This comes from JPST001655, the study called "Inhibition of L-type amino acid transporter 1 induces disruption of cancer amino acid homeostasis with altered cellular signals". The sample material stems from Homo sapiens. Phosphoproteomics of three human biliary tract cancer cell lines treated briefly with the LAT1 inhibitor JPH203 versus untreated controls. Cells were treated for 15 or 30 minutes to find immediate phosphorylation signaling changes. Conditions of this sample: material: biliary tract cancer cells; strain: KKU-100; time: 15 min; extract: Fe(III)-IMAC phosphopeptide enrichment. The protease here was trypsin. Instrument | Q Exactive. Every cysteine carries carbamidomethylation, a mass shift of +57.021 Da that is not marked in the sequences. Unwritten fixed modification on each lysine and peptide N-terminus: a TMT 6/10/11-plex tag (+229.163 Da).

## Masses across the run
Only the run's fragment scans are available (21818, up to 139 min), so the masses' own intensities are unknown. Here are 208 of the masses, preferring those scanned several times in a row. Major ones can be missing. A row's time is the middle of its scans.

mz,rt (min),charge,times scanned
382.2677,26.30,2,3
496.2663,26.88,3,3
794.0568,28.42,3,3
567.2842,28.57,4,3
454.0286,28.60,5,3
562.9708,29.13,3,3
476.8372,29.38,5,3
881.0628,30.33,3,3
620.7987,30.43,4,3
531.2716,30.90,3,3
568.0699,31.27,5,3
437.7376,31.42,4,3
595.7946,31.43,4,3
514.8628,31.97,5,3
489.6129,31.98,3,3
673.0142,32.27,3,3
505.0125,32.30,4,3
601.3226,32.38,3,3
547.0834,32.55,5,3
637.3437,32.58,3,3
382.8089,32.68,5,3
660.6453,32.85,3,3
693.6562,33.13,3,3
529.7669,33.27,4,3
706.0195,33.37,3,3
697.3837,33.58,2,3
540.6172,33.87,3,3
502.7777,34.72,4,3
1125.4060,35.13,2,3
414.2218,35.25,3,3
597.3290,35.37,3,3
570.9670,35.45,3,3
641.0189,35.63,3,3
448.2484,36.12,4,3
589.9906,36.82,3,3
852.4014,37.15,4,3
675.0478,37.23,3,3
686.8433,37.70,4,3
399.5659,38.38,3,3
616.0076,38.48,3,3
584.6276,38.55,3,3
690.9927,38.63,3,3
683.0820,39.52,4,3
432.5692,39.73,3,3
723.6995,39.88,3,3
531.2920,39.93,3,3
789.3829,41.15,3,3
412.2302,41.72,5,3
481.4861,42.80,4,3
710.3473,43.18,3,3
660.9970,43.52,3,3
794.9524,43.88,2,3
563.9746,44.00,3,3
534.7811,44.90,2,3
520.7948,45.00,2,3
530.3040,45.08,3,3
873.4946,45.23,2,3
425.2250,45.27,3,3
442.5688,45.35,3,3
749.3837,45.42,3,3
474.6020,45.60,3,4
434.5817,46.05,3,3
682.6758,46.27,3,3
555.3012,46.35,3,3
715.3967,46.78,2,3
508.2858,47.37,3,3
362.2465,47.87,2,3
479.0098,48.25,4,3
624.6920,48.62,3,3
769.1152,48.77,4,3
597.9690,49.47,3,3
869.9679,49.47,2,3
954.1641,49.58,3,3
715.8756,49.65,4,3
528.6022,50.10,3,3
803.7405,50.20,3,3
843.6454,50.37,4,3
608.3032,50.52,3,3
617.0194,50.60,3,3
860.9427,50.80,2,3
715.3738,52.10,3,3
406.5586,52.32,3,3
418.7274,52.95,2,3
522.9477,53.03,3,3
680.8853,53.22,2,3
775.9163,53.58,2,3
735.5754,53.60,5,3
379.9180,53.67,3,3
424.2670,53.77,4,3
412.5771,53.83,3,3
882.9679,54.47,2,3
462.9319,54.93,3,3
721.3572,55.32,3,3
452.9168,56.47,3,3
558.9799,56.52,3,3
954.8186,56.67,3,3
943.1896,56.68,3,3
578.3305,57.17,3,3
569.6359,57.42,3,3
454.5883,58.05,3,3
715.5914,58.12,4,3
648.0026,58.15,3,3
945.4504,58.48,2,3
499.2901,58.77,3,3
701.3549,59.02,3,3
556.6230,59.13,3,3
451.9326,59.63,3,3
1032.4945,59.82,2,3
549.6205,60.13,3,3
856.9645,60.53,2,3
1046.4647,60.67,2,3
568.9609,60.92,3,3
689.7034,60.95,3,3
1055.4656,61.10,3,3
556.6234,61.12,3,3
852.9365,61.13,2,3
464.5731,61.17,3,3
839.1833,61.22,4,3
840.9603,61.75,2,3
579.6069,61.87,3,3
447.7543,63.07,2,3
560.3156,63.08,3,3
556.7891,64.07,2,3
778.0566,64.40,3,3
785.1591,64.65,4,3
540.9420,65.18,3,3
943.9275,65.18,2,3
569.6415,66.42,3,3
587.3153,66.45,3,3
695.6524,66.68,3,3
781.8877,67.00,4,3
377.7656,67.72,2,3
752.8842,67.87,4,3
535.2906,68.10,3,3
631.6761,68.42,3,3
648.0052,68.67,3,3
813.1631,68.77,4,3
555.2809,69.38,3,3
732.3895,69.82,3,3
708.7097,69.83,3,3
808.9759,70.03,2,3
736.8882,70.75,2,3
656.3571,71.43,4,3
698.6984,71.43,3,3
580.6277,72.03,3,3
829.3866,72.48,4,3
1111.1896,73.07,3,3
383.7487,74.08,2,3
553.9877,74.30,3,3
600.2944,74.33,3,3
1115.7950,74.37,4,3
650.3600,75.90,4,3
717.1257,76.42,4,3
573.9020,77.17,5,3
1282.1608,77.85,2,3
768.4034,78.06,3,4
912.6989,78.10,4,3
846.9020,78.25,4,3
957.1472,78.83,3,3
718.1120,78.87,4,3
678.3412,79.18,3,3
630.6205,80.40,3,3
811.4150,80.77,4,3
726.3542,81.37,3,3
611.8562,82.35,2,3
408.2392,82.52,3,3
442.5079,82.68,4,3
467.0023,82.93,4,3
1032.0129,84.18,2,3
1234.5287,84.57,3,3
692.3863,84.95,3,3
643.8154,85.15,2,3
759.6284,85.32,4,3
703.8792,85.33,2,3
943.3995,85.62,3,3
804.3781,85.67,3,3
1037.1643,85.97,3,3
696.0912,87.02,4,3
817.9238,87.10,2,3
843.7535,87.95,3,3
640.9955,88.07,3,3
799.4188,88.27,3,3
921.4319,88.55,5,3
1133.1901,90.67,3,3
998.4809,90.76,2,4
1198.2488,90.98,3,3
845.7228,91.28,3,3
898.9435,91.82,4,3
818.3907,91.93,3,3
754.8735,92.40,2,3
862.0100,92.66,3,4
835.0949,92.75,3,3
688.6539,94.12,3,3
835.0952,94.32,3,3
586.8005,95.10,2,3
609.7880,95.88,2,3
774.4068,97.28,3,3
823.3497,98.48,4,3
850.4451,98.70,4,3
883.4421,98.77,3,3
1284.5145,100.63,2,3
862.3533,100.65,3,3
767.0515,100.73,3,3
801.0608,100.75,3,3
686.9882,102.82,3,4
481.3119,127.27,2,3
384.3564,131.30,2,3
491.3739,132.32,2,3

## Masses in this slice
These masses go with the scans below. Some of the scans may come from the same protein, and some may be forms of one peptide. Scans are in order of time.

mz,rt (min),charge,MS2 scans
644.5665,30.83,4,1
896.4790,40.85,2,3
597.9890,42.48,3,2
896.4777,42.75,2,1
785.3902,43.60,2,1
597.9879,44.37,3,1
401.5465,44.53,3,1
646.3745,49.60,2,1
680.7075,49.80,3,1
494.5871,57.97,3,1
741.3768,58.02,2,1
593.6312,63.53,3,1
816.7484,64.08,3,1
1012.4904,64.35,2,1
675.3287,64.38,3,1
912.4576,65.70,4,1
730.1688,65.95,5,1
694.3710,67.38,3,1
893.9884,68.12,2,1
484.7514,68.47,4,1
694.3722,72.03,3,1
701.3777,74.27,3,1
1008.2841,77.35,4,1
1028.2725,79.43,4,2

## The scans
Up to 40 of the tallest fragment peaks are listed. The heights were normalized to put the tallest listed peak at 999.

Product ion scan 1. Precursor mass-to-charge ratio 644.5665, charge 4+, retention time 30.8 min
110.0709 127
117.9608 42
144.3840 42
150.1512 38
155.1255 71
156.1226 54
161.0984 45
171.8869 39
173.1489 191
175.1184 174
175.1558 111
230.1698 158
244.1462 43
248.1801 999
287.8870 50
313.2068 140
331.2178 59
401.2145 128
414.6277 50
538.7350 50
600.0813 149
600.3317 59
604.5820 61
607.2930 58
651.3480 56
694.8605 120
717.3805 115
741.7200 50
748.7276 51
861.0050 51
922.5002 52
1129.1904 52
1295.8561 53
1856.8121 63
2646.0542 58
Interpreted peaks: nothing assigned
Putative IDs: no peptide assigned

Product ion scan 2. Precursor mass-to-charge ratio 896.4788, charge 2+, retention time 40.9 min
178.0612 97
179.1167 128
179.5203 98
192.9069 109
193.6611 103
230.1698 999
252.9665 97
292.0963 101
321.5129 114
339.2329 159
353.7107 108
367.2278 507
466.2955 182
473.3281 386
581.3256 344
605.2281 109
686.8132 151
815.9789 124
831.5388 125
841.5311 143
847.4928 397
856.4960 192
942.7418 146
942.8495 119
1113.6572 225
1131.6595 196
Interpreted peaks:
- 473.33: y2+
- 367.23: b1+
- 466.30: b2+
- 581.33: b3+
- 1113.66: y8-H3PO4+
- 339.23: a1+
- 847.49: parent-H3PO4++
- 230.17: intact tag
Putative IDs:
- HVDSLSQRS(+79.97)PK - more likely than not, 65%
- HVDS(+79.97)LSQRSPK - less likely, 15%
- HVDSLS(+79.97)QRSPK - less likely, 10%
Positional isomers that this scan does not fully resolve.
Source protein: Septin-9 (SEPTIN9, Q9UHD8)

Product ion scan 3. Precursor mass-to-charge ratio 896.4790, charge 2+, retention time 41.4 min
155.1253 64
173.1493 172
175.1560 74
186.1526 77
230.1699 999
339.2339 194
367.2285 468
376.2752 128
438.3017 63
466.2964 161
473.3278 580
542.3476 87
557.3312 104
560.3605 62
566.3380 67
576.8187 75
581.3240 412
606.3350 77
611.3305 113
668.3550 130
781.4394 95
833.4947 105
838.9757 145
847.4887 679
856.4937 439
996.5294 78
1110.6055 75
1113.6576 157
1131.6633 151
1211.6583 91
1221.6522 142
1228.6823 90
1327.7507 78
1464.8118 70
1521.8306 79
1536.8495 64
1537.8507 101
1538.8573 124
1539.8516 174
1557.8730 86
Interpreted peaks:
- 376.28: y1+
- 473.33: y2+
- 367.23: b1+
- 466.30: b2+
- 581.32: b3+
- 668.36: b4+
- 781.44: b5+
- 996.53: b7+
- 576.82: b8++
- 542.35: y3-H3PO4+
- 1113.66: y8-H3PO4+
- 557.33: y8-H3PO4++
- 1228.68: y9-H3PO4+
- 1327.75: y10-H3PO4+
- 1221.65: b9-H3PO4+
- 611.33: b9-H3PO4++
- 339.23: a1+
- 438.30: a2+
- 847.49: parent-H3PO4++
- 230.17: intact tag
Putative IDs:
- HVDSLSQRS(+79.97)PK - almost certain, 98%
Source protein: Septin-9 (SEPTIN9, Q9UHD8)

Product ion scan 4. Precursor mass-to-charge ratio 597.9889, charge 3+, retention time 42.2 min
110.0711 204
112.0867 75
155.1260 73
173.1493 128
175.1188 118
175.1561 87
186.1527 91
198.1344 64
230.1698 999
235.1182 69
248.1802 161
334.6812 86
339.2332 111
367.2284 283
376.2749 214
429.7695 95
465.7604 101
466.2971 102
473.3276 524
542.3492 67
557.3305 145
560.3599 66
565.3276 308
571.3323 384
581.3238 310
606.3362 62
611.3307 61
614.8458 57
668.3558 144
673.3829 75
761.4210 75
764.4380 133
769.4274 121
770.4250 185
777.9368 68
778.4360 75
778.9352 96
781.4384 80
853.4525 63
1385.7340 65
Interpreted peaks:
- 376.27: y1+
- 473.33: y2+
- 367.23: b1+
- 466.30: b2+
- 581.32: b3+
- 668.36: b4+
- 334.68: b4++
- 781.44: b5+
- 542.35: y3-H3PO4+
- 557.33: y8-H3PO4++
- 614.85: y9-H3PO4++
- 611.33: b9-H3PO4++
- 339.23: a1+
- 565.33: parent-H3PO4+++
- 110.07: imm(H)
- 112.09: imm(R-NH3)
- 230.17: intact tag
Putative IDs:
- HVDSLSQRS(+79.97)PK - about even, 50%
- HVDSLS(+79.97)QRSPK - about even, 50%
Positional isomers that this scan does not fully resolve.
Source protein: Septin-9 (SEPTIN9, Q9UHD8)

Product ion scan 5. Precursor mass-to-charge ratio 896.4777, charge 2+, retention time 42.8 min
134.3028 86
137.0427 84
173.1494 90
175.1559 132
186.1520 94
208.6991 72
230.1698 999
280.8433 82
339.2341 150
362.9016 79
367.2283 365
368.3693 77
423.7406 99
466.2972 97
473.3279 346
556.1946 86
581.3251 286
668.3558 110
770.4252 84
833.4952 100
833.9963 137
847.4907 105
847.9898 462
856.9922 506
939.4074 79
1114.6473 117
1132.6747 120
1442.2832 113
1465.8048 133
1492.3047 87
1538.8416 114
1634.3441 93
The same precursor as scan 3. The peaks in common include scan 3's b1+, b2+, b3+, b4+ and y2+.
Interpreted peaks:
- 473.33: y2+
- 367.23: b1+
- 466.30: b2+
- 581.33: b3+
- 668.36: b4+
- 339.23: a1+
- 847.49: parent-H3PO4++
- 230.17: intact tag
Putative IDs:
- HVDSLSQRS(+79.97)PK - more likely than not, 70%
- HVDSLS(+79.97)QRSPK - less likely, 25%
Positional isomers that this scan does not fully resolve.
Source protein: Septin-9 (SEPTIN9, Q9UHD8)

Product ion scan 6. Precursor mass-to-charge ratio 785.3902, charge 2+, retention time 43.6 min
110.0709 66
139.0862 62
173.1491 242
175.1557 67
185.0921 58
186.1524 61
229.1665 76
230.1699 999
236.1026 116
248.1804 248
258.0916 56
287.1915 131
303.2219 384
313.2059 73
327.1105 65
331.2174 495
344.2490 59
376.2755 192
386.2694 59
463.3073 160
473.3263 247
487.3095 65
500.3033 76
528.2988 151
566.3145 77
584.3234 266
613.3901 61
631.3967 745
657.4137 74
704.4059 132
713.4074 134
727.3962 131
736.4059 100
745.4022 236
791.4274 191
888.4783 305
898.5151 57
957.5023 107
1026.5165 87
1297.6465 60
Interpreted peaks:
- 376.28: y1+
- 463.31: y2+
- 631.40: y4+
- 791.43: y5+
- 888.48: y6+
- 331.22: b1+
- 613.39: y4-H2O+
- 957.50: y7-H3PO4+
- 584.32: b4-H3PO4+
- 303.22: a1+
- 487.31: a3+
- 736.41: parent-H3PO4++
- 185.09: internal PS
- 258.09: internal PC
- 230.17: intact tag
Putative IDs:
- TPSS(+79.97)PCPASK - highly likely, 90%
- TPS(+79.97)SPCPASK - less likely, 5%
Positional isomers that this scan does not fully resolve.
Source protein: Inner centromere protein (INCENP, Q9NQS7)

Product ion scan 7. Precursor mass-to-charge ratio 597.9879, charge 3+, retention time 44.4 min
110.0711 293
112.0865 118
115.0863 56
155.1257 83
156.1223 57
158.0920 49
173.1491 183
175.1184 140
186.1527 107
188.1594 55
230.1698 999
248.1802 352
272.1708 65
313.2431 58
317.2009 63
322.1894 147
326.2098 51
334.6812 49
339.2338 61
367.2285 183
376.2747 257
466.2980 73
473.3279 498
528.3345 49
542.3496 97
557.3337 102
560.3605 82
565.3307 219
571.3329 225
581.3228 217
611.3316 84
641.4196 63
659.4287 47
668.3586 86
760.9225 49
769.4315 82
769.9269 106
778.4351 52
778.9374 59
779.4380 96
Same neutral mass as scan 3, at another charge, but 3 min later. Recurring here: that scan's b1+, b2+, b3+, b4+, y1+ and y2+.
Interpreted peaks:
- 376.27: y1+
- 473.33: y2+
- 367.23: b1+
- 466.30: b2+
- 581.32: b3+
- 668.36: b4+
- 334.68: b4++
- 542.35: y3-H3PO4+
- 557.33: y8-H3PO4++
- 611.33: b9-H3PO4++
- 339.23: a1+
- 565.33: parent-H3PO4+++
- 110.07: imm(H)
- 112.09: imm(R-NH3)
- 230.17: intact tag
Putative IDs:
- HVDSLSQRS(+79.97)PK - about even, 60%
- HVDSLS(+79.97)QRSPK - less likely, 35%
Positional isomers that this scan does not fully resolve.
Source protein: Septin-9 (SEPTIN9, Q9UHD8)

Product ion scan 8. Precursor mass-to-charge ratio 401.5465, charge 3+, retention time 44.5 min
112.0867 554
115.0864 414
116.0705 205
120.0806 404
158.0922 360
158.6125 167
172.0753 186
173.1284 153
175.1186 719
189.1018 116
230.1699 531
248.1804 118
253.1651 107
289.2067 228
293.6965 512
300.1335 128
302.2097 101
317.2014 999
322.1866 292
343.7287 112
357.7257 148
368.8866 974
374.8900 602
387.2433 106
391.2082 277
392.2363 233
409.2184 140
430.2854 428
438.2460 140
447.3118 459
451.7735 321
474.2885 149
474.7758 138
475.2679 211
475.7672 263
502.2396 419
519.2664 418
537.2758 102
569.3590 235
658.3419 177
Interpreted peaks:
- 175.12: y1+
- 322.19: y2+
- 317.20: b1+
- 430.29: b2+
- 293.70: b3++
- 357.73: b4++
- 158.09: y1-NH3+
- 391.21: y3-H3PO4+
- 519.27: y4-H3PO4+
- 569.36: b3-NH3+
- 392.24: b5-H3PO4++
- 289.21: a1+
- 368.89: parent-H3PO4+++
- 112.09: imm(R-NH3)
- 120.08: imm(F)
- 230.17: intact tag
Putative IDs:
- SLRQS(+79.97)FR - almost certain, 99%
Source protein: Lethal(2) giant larvae protein homolog 1 (LLGL1, Q15334) (or a close relative)

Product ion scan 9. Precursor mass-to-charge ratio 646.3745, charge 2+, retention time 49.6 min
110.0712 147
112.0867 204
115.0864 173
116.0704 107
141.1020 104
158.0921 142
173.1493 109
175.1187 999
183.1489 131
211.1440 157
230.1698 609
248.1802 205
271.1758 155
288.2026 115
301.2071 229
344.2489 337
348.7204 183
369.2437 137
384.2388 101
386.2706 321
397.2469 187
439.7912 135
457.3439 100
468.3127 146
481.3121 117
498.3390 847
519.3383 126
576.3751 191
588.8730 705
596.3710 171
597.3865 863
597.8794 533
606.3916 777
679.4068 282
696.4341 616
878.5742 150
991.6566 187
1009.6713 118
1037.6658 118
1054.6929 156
Interpreted peaks:
- 175.12: y1+
- 288.20: y2+
- 498.34: y4+
- 386.27: b1+
- 158.09: y1-NH3+
- 271.18: y2-NH3+
- 481.31: y4-NH3+
- 468.31: b2-NH3+
- 596.37: b3-NH3+
- 696.43: b4-H3PO4+
- 348.72: b4-H3PO4++
- 397.25: b5-H3PO4++
- 457.34: a2+
- 597.39: parent-H3PO4++
- 183.15: internal PL-CO
- 211.14: internal PL
- 112.09: imm(R-NH3)
- 230.17: intact tag
Putative IDs:
- RVQT(+79.97)PLLR - almost certain, 99%
Source protein: Septin-9 (SEPTIN9, Q9UHD8)

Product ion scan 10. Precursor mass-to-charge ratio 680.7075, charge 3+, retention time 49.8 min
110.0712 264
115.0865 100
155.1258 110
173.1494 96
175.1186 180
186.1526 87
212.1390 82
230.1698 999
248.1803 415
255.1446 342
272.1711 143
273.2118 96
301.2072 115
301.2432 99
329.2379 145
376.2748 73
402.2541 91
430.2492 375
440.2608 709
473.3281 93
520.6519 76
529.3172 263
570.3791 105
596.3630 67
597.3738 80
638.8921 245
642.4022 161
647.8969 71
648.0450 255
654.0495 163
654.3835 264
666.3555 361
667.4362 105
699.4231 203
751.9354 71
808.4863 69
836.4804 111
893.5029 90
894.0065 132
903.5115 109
Interpreted peaks:
- 175.12: y1+
- 272.17: y2+
- 440.26: y4+
- 666.36: y6+
- 301.21: b1+
- 430.25: b2+
- 529.32: b3+
- 642.40: b4+
- 699.42: b5+
- 836.48: b6+
- 597.37: b7++
- 255.14: y2-NH3+
- 638.89: b8-H3PO4++
- 751.94: b10-H3PO4++
- 273.21: a1+
- 402.25: a2+
- 808.49: a6+
- 648.05: parent-H3PO4+++
- 110.07: imm(H)
- 230.17: intact tag
Putative IDs:
- AEVLGHKT(+79.97)PEPAPR - almost certain, 99%
Source protein: Septin-9 (SEPTIN9, Q9UHD8)

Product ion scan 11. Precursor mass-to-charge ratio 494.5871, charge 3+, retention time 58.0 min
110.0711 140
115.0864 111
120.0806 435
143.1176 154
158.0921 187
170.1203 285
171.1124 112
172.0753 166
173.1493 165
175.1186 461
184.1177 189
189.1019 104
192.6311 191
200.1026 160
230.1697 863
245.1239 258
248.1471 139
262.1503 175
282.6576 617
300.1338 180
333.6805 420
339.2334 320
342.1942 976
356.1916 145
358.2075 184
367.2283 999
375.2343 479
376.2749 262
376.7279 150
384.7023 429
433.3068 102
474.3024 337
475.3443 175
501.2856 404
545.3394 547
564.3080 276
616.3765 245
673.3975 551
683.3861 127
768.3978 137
Interpreted peaks:
- 175.12: y1+
- 262.15: y2+
- 375.23: y3+
- 474.30: y4+
- 545.34: y5+
- 616.38: y6+
- 673.40: y7+
- 367.23: b1+
- 184.12: b1++
- 248.15: b2++
- 158.09: y1-NH3+
- 245.12: y2-NH3+
- 358.21: y3-NH3+
- 564.31: b3-H3PO4+
- 282.66: b3-H3PO4++
- 356.19: b4-H3PO4++
- 768.40: b5-H3PO4+
- 384.70: b5-H3PO4++
- 339.23: a1+
- 143.12: internal AV-CO
- 171.11: internal AV
- 200.10: internal GAA
- 110.07: imm(H)
- 120.08: imm(F)
- 230.17: intact tag
Putative IDs:
- HQS(+79.97)FGAAVLSR - almost certain, 99%
Source protein: Rho guanine nucleotide exchange factor 16 (ARHGEF16, Q5VV41)

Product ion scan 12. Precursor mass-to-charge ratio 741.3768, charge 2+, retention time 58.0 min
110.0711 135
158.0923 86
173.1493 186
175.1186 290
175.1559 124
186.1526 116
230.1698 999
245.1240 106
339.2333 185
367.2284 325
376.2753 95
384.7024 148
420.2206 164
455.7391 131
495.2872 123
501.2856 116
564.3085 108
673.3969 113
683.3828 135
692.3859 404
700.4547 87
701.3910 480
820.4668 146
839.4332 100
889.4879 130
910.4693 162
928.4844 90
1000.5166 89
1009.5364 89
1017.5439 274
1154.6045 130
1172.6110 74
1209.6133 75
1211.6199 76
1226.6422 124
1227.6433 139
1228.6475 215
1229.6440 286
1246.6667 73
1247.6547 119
The same neutral mass as scan 11, at another charge and at about the same time. Recurring here: scan 11's b1+, y1+ and y7+.
Interpreted peaks:
- 175.12: y1+
- 673.40: y7+
- 820.47: y8+
- 367.23: b1+
- 495.29: b2+
- 158.09: y1-NH3+
- 245.12: y2-NH3+
- 889.49: y9-H3PO4+
- 1017.54: y10-H3PO4+
- 564.31: b3-H3PO4+
- 384.70: b5-H3PO4++
- 839.43: b6-H3PO4+
- 420.22: b6-H3PO4++
- 910.47: b7-H3PO4+
- 455.74: b7-H3PO4++
- 1009.54: b8-H3PO4+
- 339.23: a1+
- 692.39: parent-H3PO4++
- 110.07: imm(H)
- 230.17: intact tag
Putative IDs:
- HQS(+79.97)FGAAVLSR - almost certain, 99%
Source protein: Rho guanine nucleotide exchange factor 16 (ARHGEF16, Q5VV41)

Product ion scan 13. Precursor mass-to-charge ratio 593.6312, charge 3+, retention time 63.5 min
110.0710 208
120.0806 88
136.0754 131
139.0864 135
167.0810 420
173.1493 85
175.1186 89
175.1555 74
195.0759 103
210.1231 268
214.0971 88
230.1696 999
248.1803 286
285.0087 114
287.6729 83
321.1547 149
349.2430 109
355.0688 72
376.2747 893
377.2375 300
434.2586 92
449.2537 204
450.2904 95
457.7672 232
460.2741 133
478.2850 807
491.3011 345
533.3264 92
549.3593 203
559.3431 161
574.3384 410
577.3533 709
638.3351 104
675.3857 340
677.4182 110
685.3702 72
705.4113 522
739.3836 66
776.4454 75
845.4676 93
Interpreted peaks:
- 376.27: y1+
- 491.30: y2+
- 638.34: y3+
- 739.38: y4+
- 377.24: b1+
- 478.29: b2+
- 577.35: b3+
- 705.41: b4+
- 776.45: b5+
- 574.34: y3-CH4SO+
- 675.39: y4-CH4SO+
- 460.27: b2-H2O+
- 559.34: b3-H2O+
- 845.47: b6-H3PO4+
- 349.24: a1+
- 450.29: a2+
- 549.36: a3+
- 677.42: a4+
- 120.08: imm(F)
- 230.17: intact tag
Putative IDs:
- FTVQAS(+79.97)PTM(+15.99)DK - almost certain, 98%
Source protein: Mitogen-activated protein kinase kinase kinase 9 (MAP3K9, P80192)

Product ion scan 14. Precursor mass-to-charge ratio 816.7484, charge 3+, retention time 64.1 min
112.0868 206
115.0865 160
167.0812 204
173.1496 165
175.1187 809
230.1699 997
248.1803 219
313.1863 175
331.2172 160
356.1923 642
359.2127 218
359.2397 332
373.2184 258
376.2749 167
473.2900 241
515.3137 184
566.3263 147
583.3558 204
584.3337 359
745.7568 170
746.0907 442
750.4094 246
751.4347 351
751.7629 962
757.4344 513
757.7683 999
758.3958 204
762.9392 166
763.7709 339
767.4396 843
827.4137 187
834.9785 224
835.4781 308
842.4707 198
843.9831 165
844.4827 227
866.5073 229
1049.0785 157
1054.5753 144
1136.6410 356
Interpreted peaks:
- 175.12: y1+
- 373.22: y3+
- 583.36: y5+
- 767.44: y7+
- 866.51: y8+
- 1136.64: y11+
- 359.21: b1+
- 515.31: b2+
- 356.19: y3-NH3+
- 566.33: y5-NH3+
- 750.41: y7-NH3+
- 834.98: y16-H3PO4++
- 584.33: b3-H3PO4+
- 331.22: a1+
- 313.19: internal NVV
- 112.09: imm(R-NH3)
- 230.17: intact tag
- 835.48: y16-H3PO4++ isotope
Putative IDs:
- ERS(+79.97)PS(+79.97)PLRGNVVPSPLPTR - almost certain, 99%
Source protein: Calcium-regulated heat-stable protein 1 (CARHSP1, Q9Y2V2)

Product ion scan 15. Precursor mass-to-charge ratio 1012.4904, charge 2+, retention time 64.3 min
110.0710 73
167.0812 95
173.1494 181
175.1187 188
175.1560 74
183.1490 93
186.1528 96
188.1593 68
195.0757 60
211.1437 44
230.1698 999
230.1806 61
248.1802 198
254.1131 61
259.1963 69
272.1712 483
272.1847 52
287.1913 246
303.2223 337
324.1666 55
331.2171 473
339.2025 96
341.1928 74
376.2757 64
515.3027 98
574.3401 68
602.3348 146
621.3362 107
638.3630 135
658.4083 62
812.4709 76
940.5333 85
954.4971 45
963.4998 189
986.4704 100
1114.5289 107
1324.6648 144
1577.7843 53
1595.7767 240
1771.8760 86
Interpreted peaks:
- 175.12: y1+
- 272.17: y2+
- 331.22: b1+
- 515.30: b3+
- 602.33: b4+
- 812.47: b6+
- 940.53: b7+
- 341.19: y3-H3PO4+
- 638.36: y6-H3PO4+
- 986.47: y9-H3PO4+
- 1114.53: y10-H3PO4+
- 1324.66: y12-H3PO4+
- 1595.78: y15-H3PO4+
- 303.22: a1+
- 574.34: a4+
- 963.50: parent-H3PO4++
- 183.15: internal PL-CO
- 211.14: internal PL
- 339.20: internal PLQ
- 230.17: intact tag
Putative IDs:
- TPSSPLQSCTPSLS(+79.97)PR - almost certain, 98%
Source protein: Adrenocortical dysplasia protein homolog (ACD, Q96AP0)

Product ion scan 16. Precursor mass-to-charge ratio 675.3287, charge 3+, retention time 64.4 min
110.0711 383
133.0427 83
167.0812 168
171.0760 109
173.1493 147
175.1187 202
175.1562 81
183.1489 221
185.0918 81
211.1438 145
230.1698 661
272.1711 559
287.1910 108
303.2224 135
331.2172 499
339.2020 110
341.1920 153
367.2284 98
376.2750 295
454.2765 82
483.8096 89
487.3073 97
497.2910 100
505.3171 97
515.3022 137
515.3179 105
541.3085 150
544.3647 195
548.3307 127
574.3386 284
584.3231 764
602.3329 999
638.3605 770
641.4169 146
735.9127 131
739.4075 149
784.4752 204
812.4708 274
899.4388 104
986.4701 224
Same neutral mass as scan 15, at another charge and at about the same time. Shared peaks include scan 15's b1+, b3+, b4+, b6+, y1+ and y2+.
Interpreted peaks:
- 175.12: y1+
- 272.17: y2+
- 331.22: b1+
- 515.30: b3+
- 602.33: b4+
- 812.47: b6+
- 341.19: y3-H3PO4+
- 454.28: y4-H3PO4+
- 541.31: y5-H3PO4+
- 638.36: y6-H3PO4+
- 739.41: y7-H3PO4+
- 899.44: y8-H3PO4+
- 986.47: y9-H3PO4+
- 497.29: b3-H2O+
- 584.32: b4-H2O+
- 303.22: a1+
- 487.31: a3+
- 574.34: a4+
- 784.48: a6+
- 167.08: internal PS-H2O
- 183.15: internal PL-CO
- 185.09: internal PS
- 211.14: internal PL
- 339.20: internal PLQ
- 133.04: imm(C(cam))
- 230.17: intact tag
Putative IDs:
- TPSSPLQSCTPSLS(+79.97)PR - almost certain, 99%
Source protein: Adrenocortical dysplasia protein homolog (ACD, Q96AP0)

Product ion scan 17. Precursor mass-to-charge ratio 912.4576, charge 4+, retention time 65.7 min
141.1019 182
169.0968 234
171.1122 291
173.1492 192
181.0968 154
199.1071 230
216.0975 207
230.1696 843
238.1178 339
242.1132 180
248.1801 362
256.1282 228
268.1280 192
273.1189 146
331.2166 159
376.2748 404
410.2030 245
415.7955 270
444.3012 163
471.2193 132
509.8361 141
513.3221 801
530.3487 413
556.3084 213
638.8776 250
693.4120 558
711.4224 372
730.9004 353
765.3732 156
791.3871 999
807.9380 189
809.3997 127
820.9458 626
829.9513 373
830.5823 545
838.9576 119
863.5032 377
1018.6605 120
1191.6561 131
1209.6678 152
Interpreted peaks:
- 376.27: y1+
- 830.58: y3+
- 415.80: y3++
- 1018.66: y5+
- 509.84: y5++
- 638.88: y7++
- 331.22: b1+
- 444.30: b2+
- 809.40: b5+
- 730.90: y9-H3PO4++
- 829.95: y11-H3PO4++
- 513.32: b3-H3PO4+
- 711.42: b5-H3PO4+
- 791.39: b5-H2O+
- 1209.67: b11-H3PO4+
- 141.10: internal PA-CO
- 169.10: internal PA
- 171.11: internal GI
- 181.10: internal PT-H2O
- 199.11: internal PT
- 216.10: internal SQ
- 238.12: internal PAS-H2O
- 256.13: internal PAS
- 273.12: internal SQG
- 471.22: internal PTSQG
- 230.17: intact tag
Putative IDs:
- TLS(+79.97)PTPASATAPTSQGIPTS(+79.97)DEESTPKK - about even, 50%
- TLS(+79.97)PTPASATAPTS(+79.97)QGIPTSDEESTPKK - less likely, 15%
- TLS(+79.97)PTPASATAPT(+79.97)SQGIPTSDEESTPKK - less likely, 10%
- TLS(+79.97)PTPASATAPTSQGIPT(+79.97)SDEESTPKK - less likely, 10%
Positional isomers that this scan does not fully resolve.
Source protein: Inner centromere protein (INCENP, Q9NQS7)

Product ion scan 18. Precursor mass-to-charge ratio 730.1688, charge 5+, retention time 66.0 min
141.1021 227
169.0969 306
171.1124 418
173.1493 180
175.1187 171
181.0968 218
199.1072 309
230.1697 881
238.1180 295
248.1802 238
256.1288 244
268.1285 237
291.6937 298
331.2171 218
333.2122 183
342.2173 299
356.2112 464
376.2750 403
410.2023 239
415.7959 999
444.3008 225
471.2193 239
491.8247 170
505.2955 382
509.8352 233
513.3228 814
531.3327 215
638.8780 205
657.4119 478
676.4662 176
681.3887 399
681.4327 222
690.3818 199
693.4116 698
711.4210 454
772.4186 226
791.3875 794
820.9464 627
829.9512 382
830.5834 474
Interpreted peaks:
- 376.28: y1+
- 830.58: y3+
- 415.80: y3++
- 509.84: y5++
- 638.88: y7++
- 331.22: b1+
- 444.30: b2+
- 829.95: y11-H3PO4++
- 513.32: b3-H3PO4+
- 711.42: b5-H3PO4+
- 791.39: b5-H2O+
- 238.12: internal PAS-H2O
- 256.13: internal PAS
- 471.22: internal PTSQG
- 230.17: intact tag
Putative IDs:
- TLS(+79.97)PTPASATAPTSQGIPT(+79.97)SDEESTPKK - less likely, 20%
- TLS(+79.97)PTPASATAPTSQGIPTS(+79.97)DEESTPKK - less likely, 20%
- TLSPT(+79.97)PASATAPTSQGIPT(+79.97)SDEESTPKK - less likely, 15%
- TLSPT(+79.97)PASATAPTSQGIPTS(+79.97)DEESTPKK - less likely, 10%
Positional isomers that this scan does not fully resolve.
Source protein: Inner centromere protein (INCENP, Q9NQS7), if the peptide is right

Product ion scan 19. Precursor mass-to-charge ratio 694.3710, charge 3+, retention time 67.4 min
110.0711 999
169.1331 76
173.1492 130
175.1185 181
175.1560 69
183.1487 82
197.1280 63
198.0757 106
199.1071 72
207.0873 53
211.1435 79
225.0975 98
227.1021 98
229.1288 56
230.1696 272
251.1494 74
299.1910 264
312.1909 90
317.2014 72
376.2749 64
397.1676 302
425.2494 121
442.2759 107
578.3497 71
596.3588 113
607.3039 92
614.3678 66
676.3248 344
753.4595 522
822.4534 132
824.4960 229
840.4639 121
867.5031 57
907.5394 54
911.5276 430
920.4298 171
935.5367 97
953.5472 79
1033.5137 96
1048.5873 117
Interpreted peaks:
- 175.12: y1+
- 442.28: y4+
- 753.46: y7+
- 824.50: y8+
- 911.53: y9+
- 1048.59: y10+
- 397.17: b1+
- 607.30: b3+
- 920.43: b6+
- 1033.51: b7+
- 229.13: y2-NH3+
- 425.25: y4-NH3+
- 596.36: b4-H3PO4+
- 676.32: b4-H2O+
- 822.45: b6-H3PO4+
- 935.54: b7-H3PO4+
- 169.13: internal PV-CO
- 183.15: internal PI-CO
- 197.13: internal PV
- 199.11: internal TP
- 207.09: internal HS-H2O
- 211.14: internal PI
- 225.10: internal HS
- 227.10: internal PE
- 251.15: internal LH
- 312.19: internal PLT
- 110.07: imm(H)
- 230.17: intact tag
Putative IDs:
- S(+79.97)PISPELHSAPLTPVAR - almost certain, 99%
Source protein: KAT8 regulatory NSL complex subunit 1 (KANSL1, Q7Z3B3)

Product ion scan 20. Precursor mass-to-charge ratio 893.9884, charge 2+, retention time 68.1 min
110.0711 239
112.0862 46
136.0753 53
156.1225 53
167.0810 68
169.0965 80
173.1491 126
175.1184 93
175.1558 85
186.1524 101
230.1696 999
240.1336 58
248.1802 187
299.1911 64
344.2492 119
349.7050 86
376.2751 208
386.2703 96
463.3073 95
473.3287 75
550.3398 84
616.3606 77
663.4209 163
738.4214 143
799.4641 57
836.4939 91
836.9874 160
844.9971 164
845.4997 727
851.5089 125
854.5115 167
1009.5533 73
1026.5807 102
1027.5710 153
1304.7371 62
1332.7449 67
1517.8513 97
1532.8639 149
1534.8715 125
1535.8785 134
Interpreted peaks:
- 376.28: y1+
- 463.31: y2+
- 550.34: y3+
- 663.42: y4+
- 386.27: b1+
- 616.36: b3+
- 1026.58: b7-H3PO4+
- 845.00: parent-H3PO4++
- 112.09: imm(R-NH3)
- 230.17: intact tag
Putative IDs:
- RTELS(+79.97)IDISSK - highly likely, 95%
Source protein: Septin-9 (SEPTIN9, Q9UHD8)

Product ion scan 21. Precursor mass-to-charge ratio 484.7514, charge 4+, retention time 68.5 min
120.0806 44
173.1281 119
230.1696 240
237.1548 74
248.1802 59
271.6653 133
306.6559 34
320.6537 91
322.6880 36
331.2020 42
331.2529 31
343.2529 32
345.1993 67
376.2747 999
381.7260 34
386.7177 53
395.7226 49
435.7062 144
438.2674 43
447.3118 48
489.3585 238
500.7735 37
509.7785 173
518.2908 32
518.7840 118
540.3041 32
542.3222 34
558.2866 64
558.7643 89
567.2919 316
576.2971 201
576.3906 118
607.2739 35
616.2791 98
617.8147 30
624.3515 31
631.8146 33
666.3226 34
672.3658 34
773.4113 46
Interpreted peaks:
- 376.27: y1+
- 489.36: y2+
- 576.39: y3+
- 237.15: b2++
- 320.65: b3++
- 558.76: b7++
- 616.28: b8++
- 542.32: b3-H3PO4+
- 271.67: b3-H3PO4++
- 345.20: b4-H3PO4++
- 395.72: b5-H3PO4++
- 435.71: b5-H2O++
- 509.78: b7-H3PO4++
- 567.29: b8-H3PO4++
- 607.27: b8-H2O++
- 631.81: b9-H3PO4++
- 120.08: imm(F)
- 230.17: intact tag
Putative IDs:
- SRS(+79.97)FTLDDESLK - more likely than not, 80%
- S(+79.97)RSFTLDDESLK - less likely, 15%
Positional isomers that this scan does not fully resolve.
Source protein: Proline and serine-rich protein 2 (PROSER2, Q86WR7)

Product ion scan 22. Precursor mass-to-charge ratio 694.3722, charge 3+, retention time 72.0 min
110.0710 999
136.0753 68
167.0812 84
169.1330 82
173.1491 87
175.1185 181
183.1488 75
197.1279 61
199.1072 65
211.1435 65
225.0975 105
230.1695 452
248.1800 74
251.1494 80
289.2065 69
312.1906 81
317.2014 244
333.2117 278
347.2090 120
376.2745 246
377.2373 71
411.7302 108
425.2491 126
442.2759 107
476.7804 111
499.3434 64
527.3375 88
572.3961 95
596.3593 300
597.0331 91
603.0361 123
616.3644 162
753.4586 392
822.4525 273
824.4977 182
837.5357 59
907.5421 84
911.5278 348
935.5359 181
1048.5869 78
Same precursor as scan 19, but 5 min later. A modification may sit on another residue here, which would move the fragments between the two sites. Shared peaks include that scan's y1+, y4+, y7+, y8+, y9+ and y10+.
Interpreted peaks:
- 175.12: y1+
- 442.28: y4+
- 753.46: y7+
- 377.24: y7++
- 824.50: y8+
- 911.53: y9+
- 1048.59: y10+
- 317.20: b1+
- 527.34: b3+
- 425.25: y4-NH3+
- 596.36: b4-H3PO4+
- 822.45: b6-H3PO4+
- 935.54: b7-H3PO4+
- 289.21: a1+
- 499.34: a3+
- 169.13: internal PV-CO
- 183.15: internal PI-CO
- 197.13: internal PV
- 199.11: internal TP
- 211.14: internal PI
- 225.10: internal HS
- 251.15: internal LH
- 312.19: internal PLT
- 110.07: imm(H)
- 230.17: intact tag
Putative IDs:
- SPIS(+79.97)PELHSAPLTPVAR - almost certain, 99%
Source protein: KAT8 regulatory NSL complex subunit 1 (KANSL1, Q7Z3B3)

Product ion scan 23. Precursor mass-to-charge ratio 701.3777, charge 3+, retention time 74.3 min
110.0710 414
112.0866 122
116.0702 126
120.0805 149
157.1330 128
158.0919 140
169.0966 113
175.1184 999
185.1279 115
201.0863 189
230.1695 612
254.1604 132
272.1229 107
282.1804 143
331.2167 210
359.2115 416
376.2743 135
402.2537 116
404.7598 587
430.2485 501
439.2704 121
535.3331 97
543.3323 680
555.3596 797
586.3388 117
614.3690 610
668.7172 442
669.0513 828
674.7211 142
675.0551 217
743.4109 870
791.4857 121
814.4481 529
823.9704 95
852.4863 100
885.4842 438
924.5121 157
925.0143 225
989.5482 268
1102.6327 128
Interpreted peaks:
- 175.12: y1+
- 555.36: y5+
- 404.76: y7++
- 359.21: b1+
- 430.25: b2+
- 543.33: b3+
- 614.37: b4+
- 743.41: b5+
- 814.45: b6+
- 885.48: b7+
- 158.09: y1-NH3+
- 791.49: y7-NH3+
- 439.27: y8-H3PO4++
- 331.22: a1+
- 402.25: a2+
- 668.72: parent-H3PO4+++
- 157.13: internal AL-CO
- 169.10: internal PA
- 185.13: internal AL
- 201.09: internal AE
- 254.16: internal PR
- 272.12: internal AEA
- 282.18: internal PAL
- 535.33: internal PRPAL
- 112.09: imm(R-NH3)
- 230.17: intact tag
- 669.05: parent-H3PO4+++ isotope
Putative IDs:
- EALAEAALES(+79.97)PRPALVR - almost certain, 99%
Source protein: Na(+)/H(+) exchange regulatory cofactor NHE-RF1 (NHERF1, O14745)

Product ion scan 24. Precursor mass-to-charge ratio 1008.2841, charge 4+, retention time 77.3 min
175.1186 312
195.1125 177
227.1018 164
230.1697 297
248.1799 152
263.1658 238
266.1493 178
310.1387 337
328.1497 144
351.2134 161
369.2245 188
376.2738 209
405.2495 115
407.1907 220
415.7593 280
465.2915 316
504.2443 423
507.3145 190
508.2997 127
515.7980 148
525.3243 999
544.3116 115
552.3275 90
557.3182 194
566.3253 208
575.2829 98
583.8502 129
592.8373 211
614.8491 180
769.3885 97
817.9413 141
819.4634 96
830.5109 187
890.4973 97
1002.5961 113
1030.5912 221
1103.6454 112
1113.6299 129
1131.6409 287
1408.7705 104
Interpreted peaks:
- 175.12: y1+
- 525.32: y4+
- 263.17: y4++
- 830.51: b3+
- 415.76: b3++
- 1030.59: b5+
- 515.80: b5++
- 1131.64: b6+
- 566.33: b6++
- 614.85: b7++
- 817.94: b11++
- 507.31: y4-H2O+
- 508.30: y4-NH3+
- 1408.77: y13-H3PO4+
- 1113.63: b6-H2O+
- 557.32: b6-H2O++
- 1002.60: a5+
- 1103.65: a6+
- 195.11: internal PP
- 227.10: internal PE
- 266.15: internal PPA
- 310.14: internal PPD
- 328.15: internal ETP
- 351.21: internal PPR
- 405.25: internal PPPL
- 407.19: internal PPPD
- 504.24: internal PPPPD
- 575.28: internal PPDPPA
- 230.17: intact tag
Putative IDs:
- KQDAETPPPPDPPAPETLLAPPPLPST(+79.97)PDPPRR - about even, 60%
- KQDAETPPPPDPPAPETLLAPPPLPS(+79.97)TPDPPRR - less likely, 30%
Positional isomers that this scan does not fully resolve.
Source protein: Proline and serine-rich protein 2 (PROSER2, Q86WR7)

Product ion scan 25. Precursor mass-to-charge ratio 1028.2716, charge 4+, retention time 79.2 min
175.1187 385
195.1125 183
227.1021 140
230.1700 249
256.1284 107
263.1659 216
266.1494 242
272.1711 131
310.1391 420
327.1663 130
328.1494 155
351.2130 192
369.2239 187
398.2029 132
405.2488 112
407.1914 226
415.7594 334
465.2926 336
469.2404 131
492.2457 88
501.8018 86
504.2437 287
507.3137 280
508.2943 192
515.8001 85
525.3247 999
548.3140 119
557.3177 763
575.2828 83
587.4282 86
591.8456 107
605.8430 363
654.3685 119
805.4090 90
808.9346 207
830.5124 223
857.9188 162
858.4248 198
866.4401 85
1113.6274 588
Interpreted peaks:
- 175.12: y1+
- 525.32: y4+
- 263.17: y4++
- 587.43: b1+
- 830.51: b3+
- 415.76: b3++
- 515.80: b5++
- 857.92: b11++
- 507.31: y4-H2O+
- 508.29: y4-NH3+
- 1113.63: b6-H3PO4+
- 557.32: b6-H3PO4++
- 605.84: b7-H3PO4++
- 654.37: b8-H3PO4++
- 808.93: b11-H3PO4++
- 195.11: internal PP
- 227.10: internal PE
- 266.15: internal PPA
- 310.14: internal PPD
- 328.15: internal PET
- 351.21: internal PPR
- 405.25: internal PPPL
- 407.19: internal PPPD
- 492.25: internal PPAPE
- 504.24: internal PPPPD
- 575.28: internal PPDPPA
- 230.17: intact tag
- 858.42: b11++ isotope
Putative IDs:
- KQDAET(+79.97)PPPPDPPAPETLLAPPPLPST(+79.97)PDPPRR - about even, 45%
- KQDAET(+79.97)PPPPDPPAPETLLAPPPLPS(+79.97)TPDPPRR - less likely, 35%
- KQDAET(+79.97)PPPPDPPAPET(+79.97)LLAPPPLPSTPDPPRR - less likely, 10%
Positional isomers that this scan does not fully resolve.
Source protein: Proline and serine-rich protein 2 (PROSER2, Q86WR7)

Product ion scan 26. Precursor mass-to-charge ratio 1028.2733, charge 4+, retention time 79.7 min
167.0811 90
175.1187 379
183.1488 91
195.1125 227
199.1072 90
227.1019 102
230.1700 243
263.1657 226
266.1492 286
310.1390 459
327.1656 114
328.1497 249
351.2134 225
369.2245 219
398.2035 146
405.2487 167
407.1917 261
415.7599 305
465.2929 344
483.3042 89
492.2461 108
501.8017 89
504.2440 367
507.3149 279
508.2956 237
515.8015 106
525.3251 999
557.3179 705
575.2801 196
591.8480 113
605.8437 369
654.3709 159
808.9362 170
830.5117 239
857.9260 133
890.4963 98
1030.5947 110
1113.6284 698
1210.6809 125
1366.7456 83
Interpreted peaks:
- 175.12: y1+
- 525.33: y4+
- 263.17: y4++
- 830.51: b3+
- 415.76: b3++
- 1030.59: b5+
- 515.80: b5++
- 857.93: b11++
- 507.31: y4-H2O+
- 508.30: y4-NH3+
- 1113.63: b6-H3PO4+
- 557.32: b6-H3PO4++
- 1210.68: b7-H3PO4+
- 605.84: b7-H3PO4++
- 654.37: b8-H3PO4++
- 808.94: b11-H3PO4++
- 195.11: internal PP
- 199.11: internal PE-CO
- 227.10: internal PE
- 266.15: internal PPA
- 310.14: internal PPD
- 328.15: internal PET
- 351.21: internal PPR
- 405.25: internal PPPL
- 407.19: internal PPPD
- 492.25: internal PPAPE
- 504.24: internal PPPPD
- 575.28: internal PPDPPA
- 230.17: intact tag
Putative IDs:
- KQDAET(+79.97)PPPPDPPAPETLLAPPPLPST(+79.97)PDPPRR - about even, 45%
- KQDAET(+79.97)PPPPDPPAPETLLAPPPLPS(+79.97)TPDPPRR - less likely, 35%
- KQDAET(+79.97)PPPPDPPAPET(+79.97)LLAPPPLPSTPDPPRR - less likely, 10%
Positional isomers that this scan does not fully resolve.
Source protein: Proline and serine-rich protein 2 (PROSER2, Q86WR7)

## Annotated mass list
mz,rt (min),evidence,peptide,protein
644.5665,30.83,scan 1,not assigned,-
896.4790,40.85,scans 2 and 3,HVDSLSQRS(+79.97)PK,SEPTIN9
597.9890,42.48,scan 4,HVDSLSQRS(+79.97)PK (site uncertain),SEPTIN9
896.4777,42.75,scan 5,HVDSLSQRS(+79.97)PK (site uncertain),SEPTIN9
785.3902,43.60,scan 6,TPSS(+79.97)PCPASK (site uncertain),INCENP
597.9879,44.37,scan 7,HVDSLSQRS(+79.97)PK (site uncertain),SEPTIN9
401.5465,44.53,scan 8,SLRQS(+79.97)FR,LLGL1 (or a close relative)
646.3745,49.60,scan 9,RVQT(+79.97)PLLR,SEPTIN9
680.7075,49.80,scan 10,AEVLGHKT(+79.97)PEPAPR,SEPTIN9
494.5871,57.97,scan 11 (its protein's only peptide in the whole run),HQS(+79.97)FGAAVLSR,ARHGEF16 (rests on one peptide)
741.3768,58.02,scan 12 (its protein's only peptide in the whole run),HQS(+79.97)FGAAVLSR,ARHGEF16 (rests on one peptide)
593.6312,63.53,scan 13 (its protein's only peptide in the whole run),FTVQAS(+79.97)PTM(+15.99)DK,MAP3K9 (rests on one peptide)
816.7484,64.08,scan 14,ERS(+79.97)PS(+79.97)PLRGNVVPSPLPTR,CARHSP1
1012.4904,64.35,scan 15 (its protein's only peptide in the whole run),TPSSPLQSCTPSLS(+79.97)PR,ACD (rests on one peptide)
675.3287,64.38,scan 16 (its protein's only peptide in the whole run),TPSSPLQSCTPSLS(+79.97)PR,ACD (rests on one peptide)
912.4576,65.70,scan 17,TLS(+79.97)PTPASATAPTSQGIPTS(+79.97)DEESTPKK (site uncertain),INCENP
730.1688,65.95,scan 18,TLS(+79.97)PTPASATAPTSQGIPT(+79.97)SDEESTPKK (only a guess),"INCENP, if the peptide is right"
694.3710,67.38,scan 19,S(+79.97)PISPELHSAPLTPVAR,KANSL1
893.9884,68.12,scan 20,RTELS(+79.97)IDISSK,SEPTIN9
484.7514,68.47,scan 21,SRS(+79.97)FTLDDESLK (site uncertain),PROSER2
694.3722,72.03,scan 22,SPIS(+79.97)PELHSAPLTPVAR,KANSL1
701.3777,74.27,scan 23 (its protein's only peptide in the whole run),EALAEAALES(+79.97)PRPALVR,NHERF1 (rests on one peptide)
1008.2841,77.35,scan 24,KQDAETPPPPDPPAPETLLAPPPLPST(+79.97)PDPPRR (site uncertain),PROSER2
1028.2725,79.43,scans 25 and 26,KQDAET(+79.97)PPPPDPPAPETLLAPPPLPST(+79.97)PDPPRR (site uncertain),PROSER2

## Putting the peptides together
- Scans 2, 3, 4, 5, 7, 9, 10 and 20: 4 peptides of Septin-9 (SEPTIN9, Q9UHD8). These scans cover residues 46-53, 77-87, 107-117 and 135-148 of its 586 residues.
- Scans 6 and 17: 2 peptides of Inner centromere protein (INCENP, Q9NQS7). These scans cover residues 195-222 and 478-487 of its 918 residues. Scan 18 may belong here too.
- Scans 21, 24, 25 and 26: 2 peptides of Proline and serine-rich protein 2 (PROSER2, Q86WR7). These scans cover residues 41-52 and 141-173 of its 435 residues.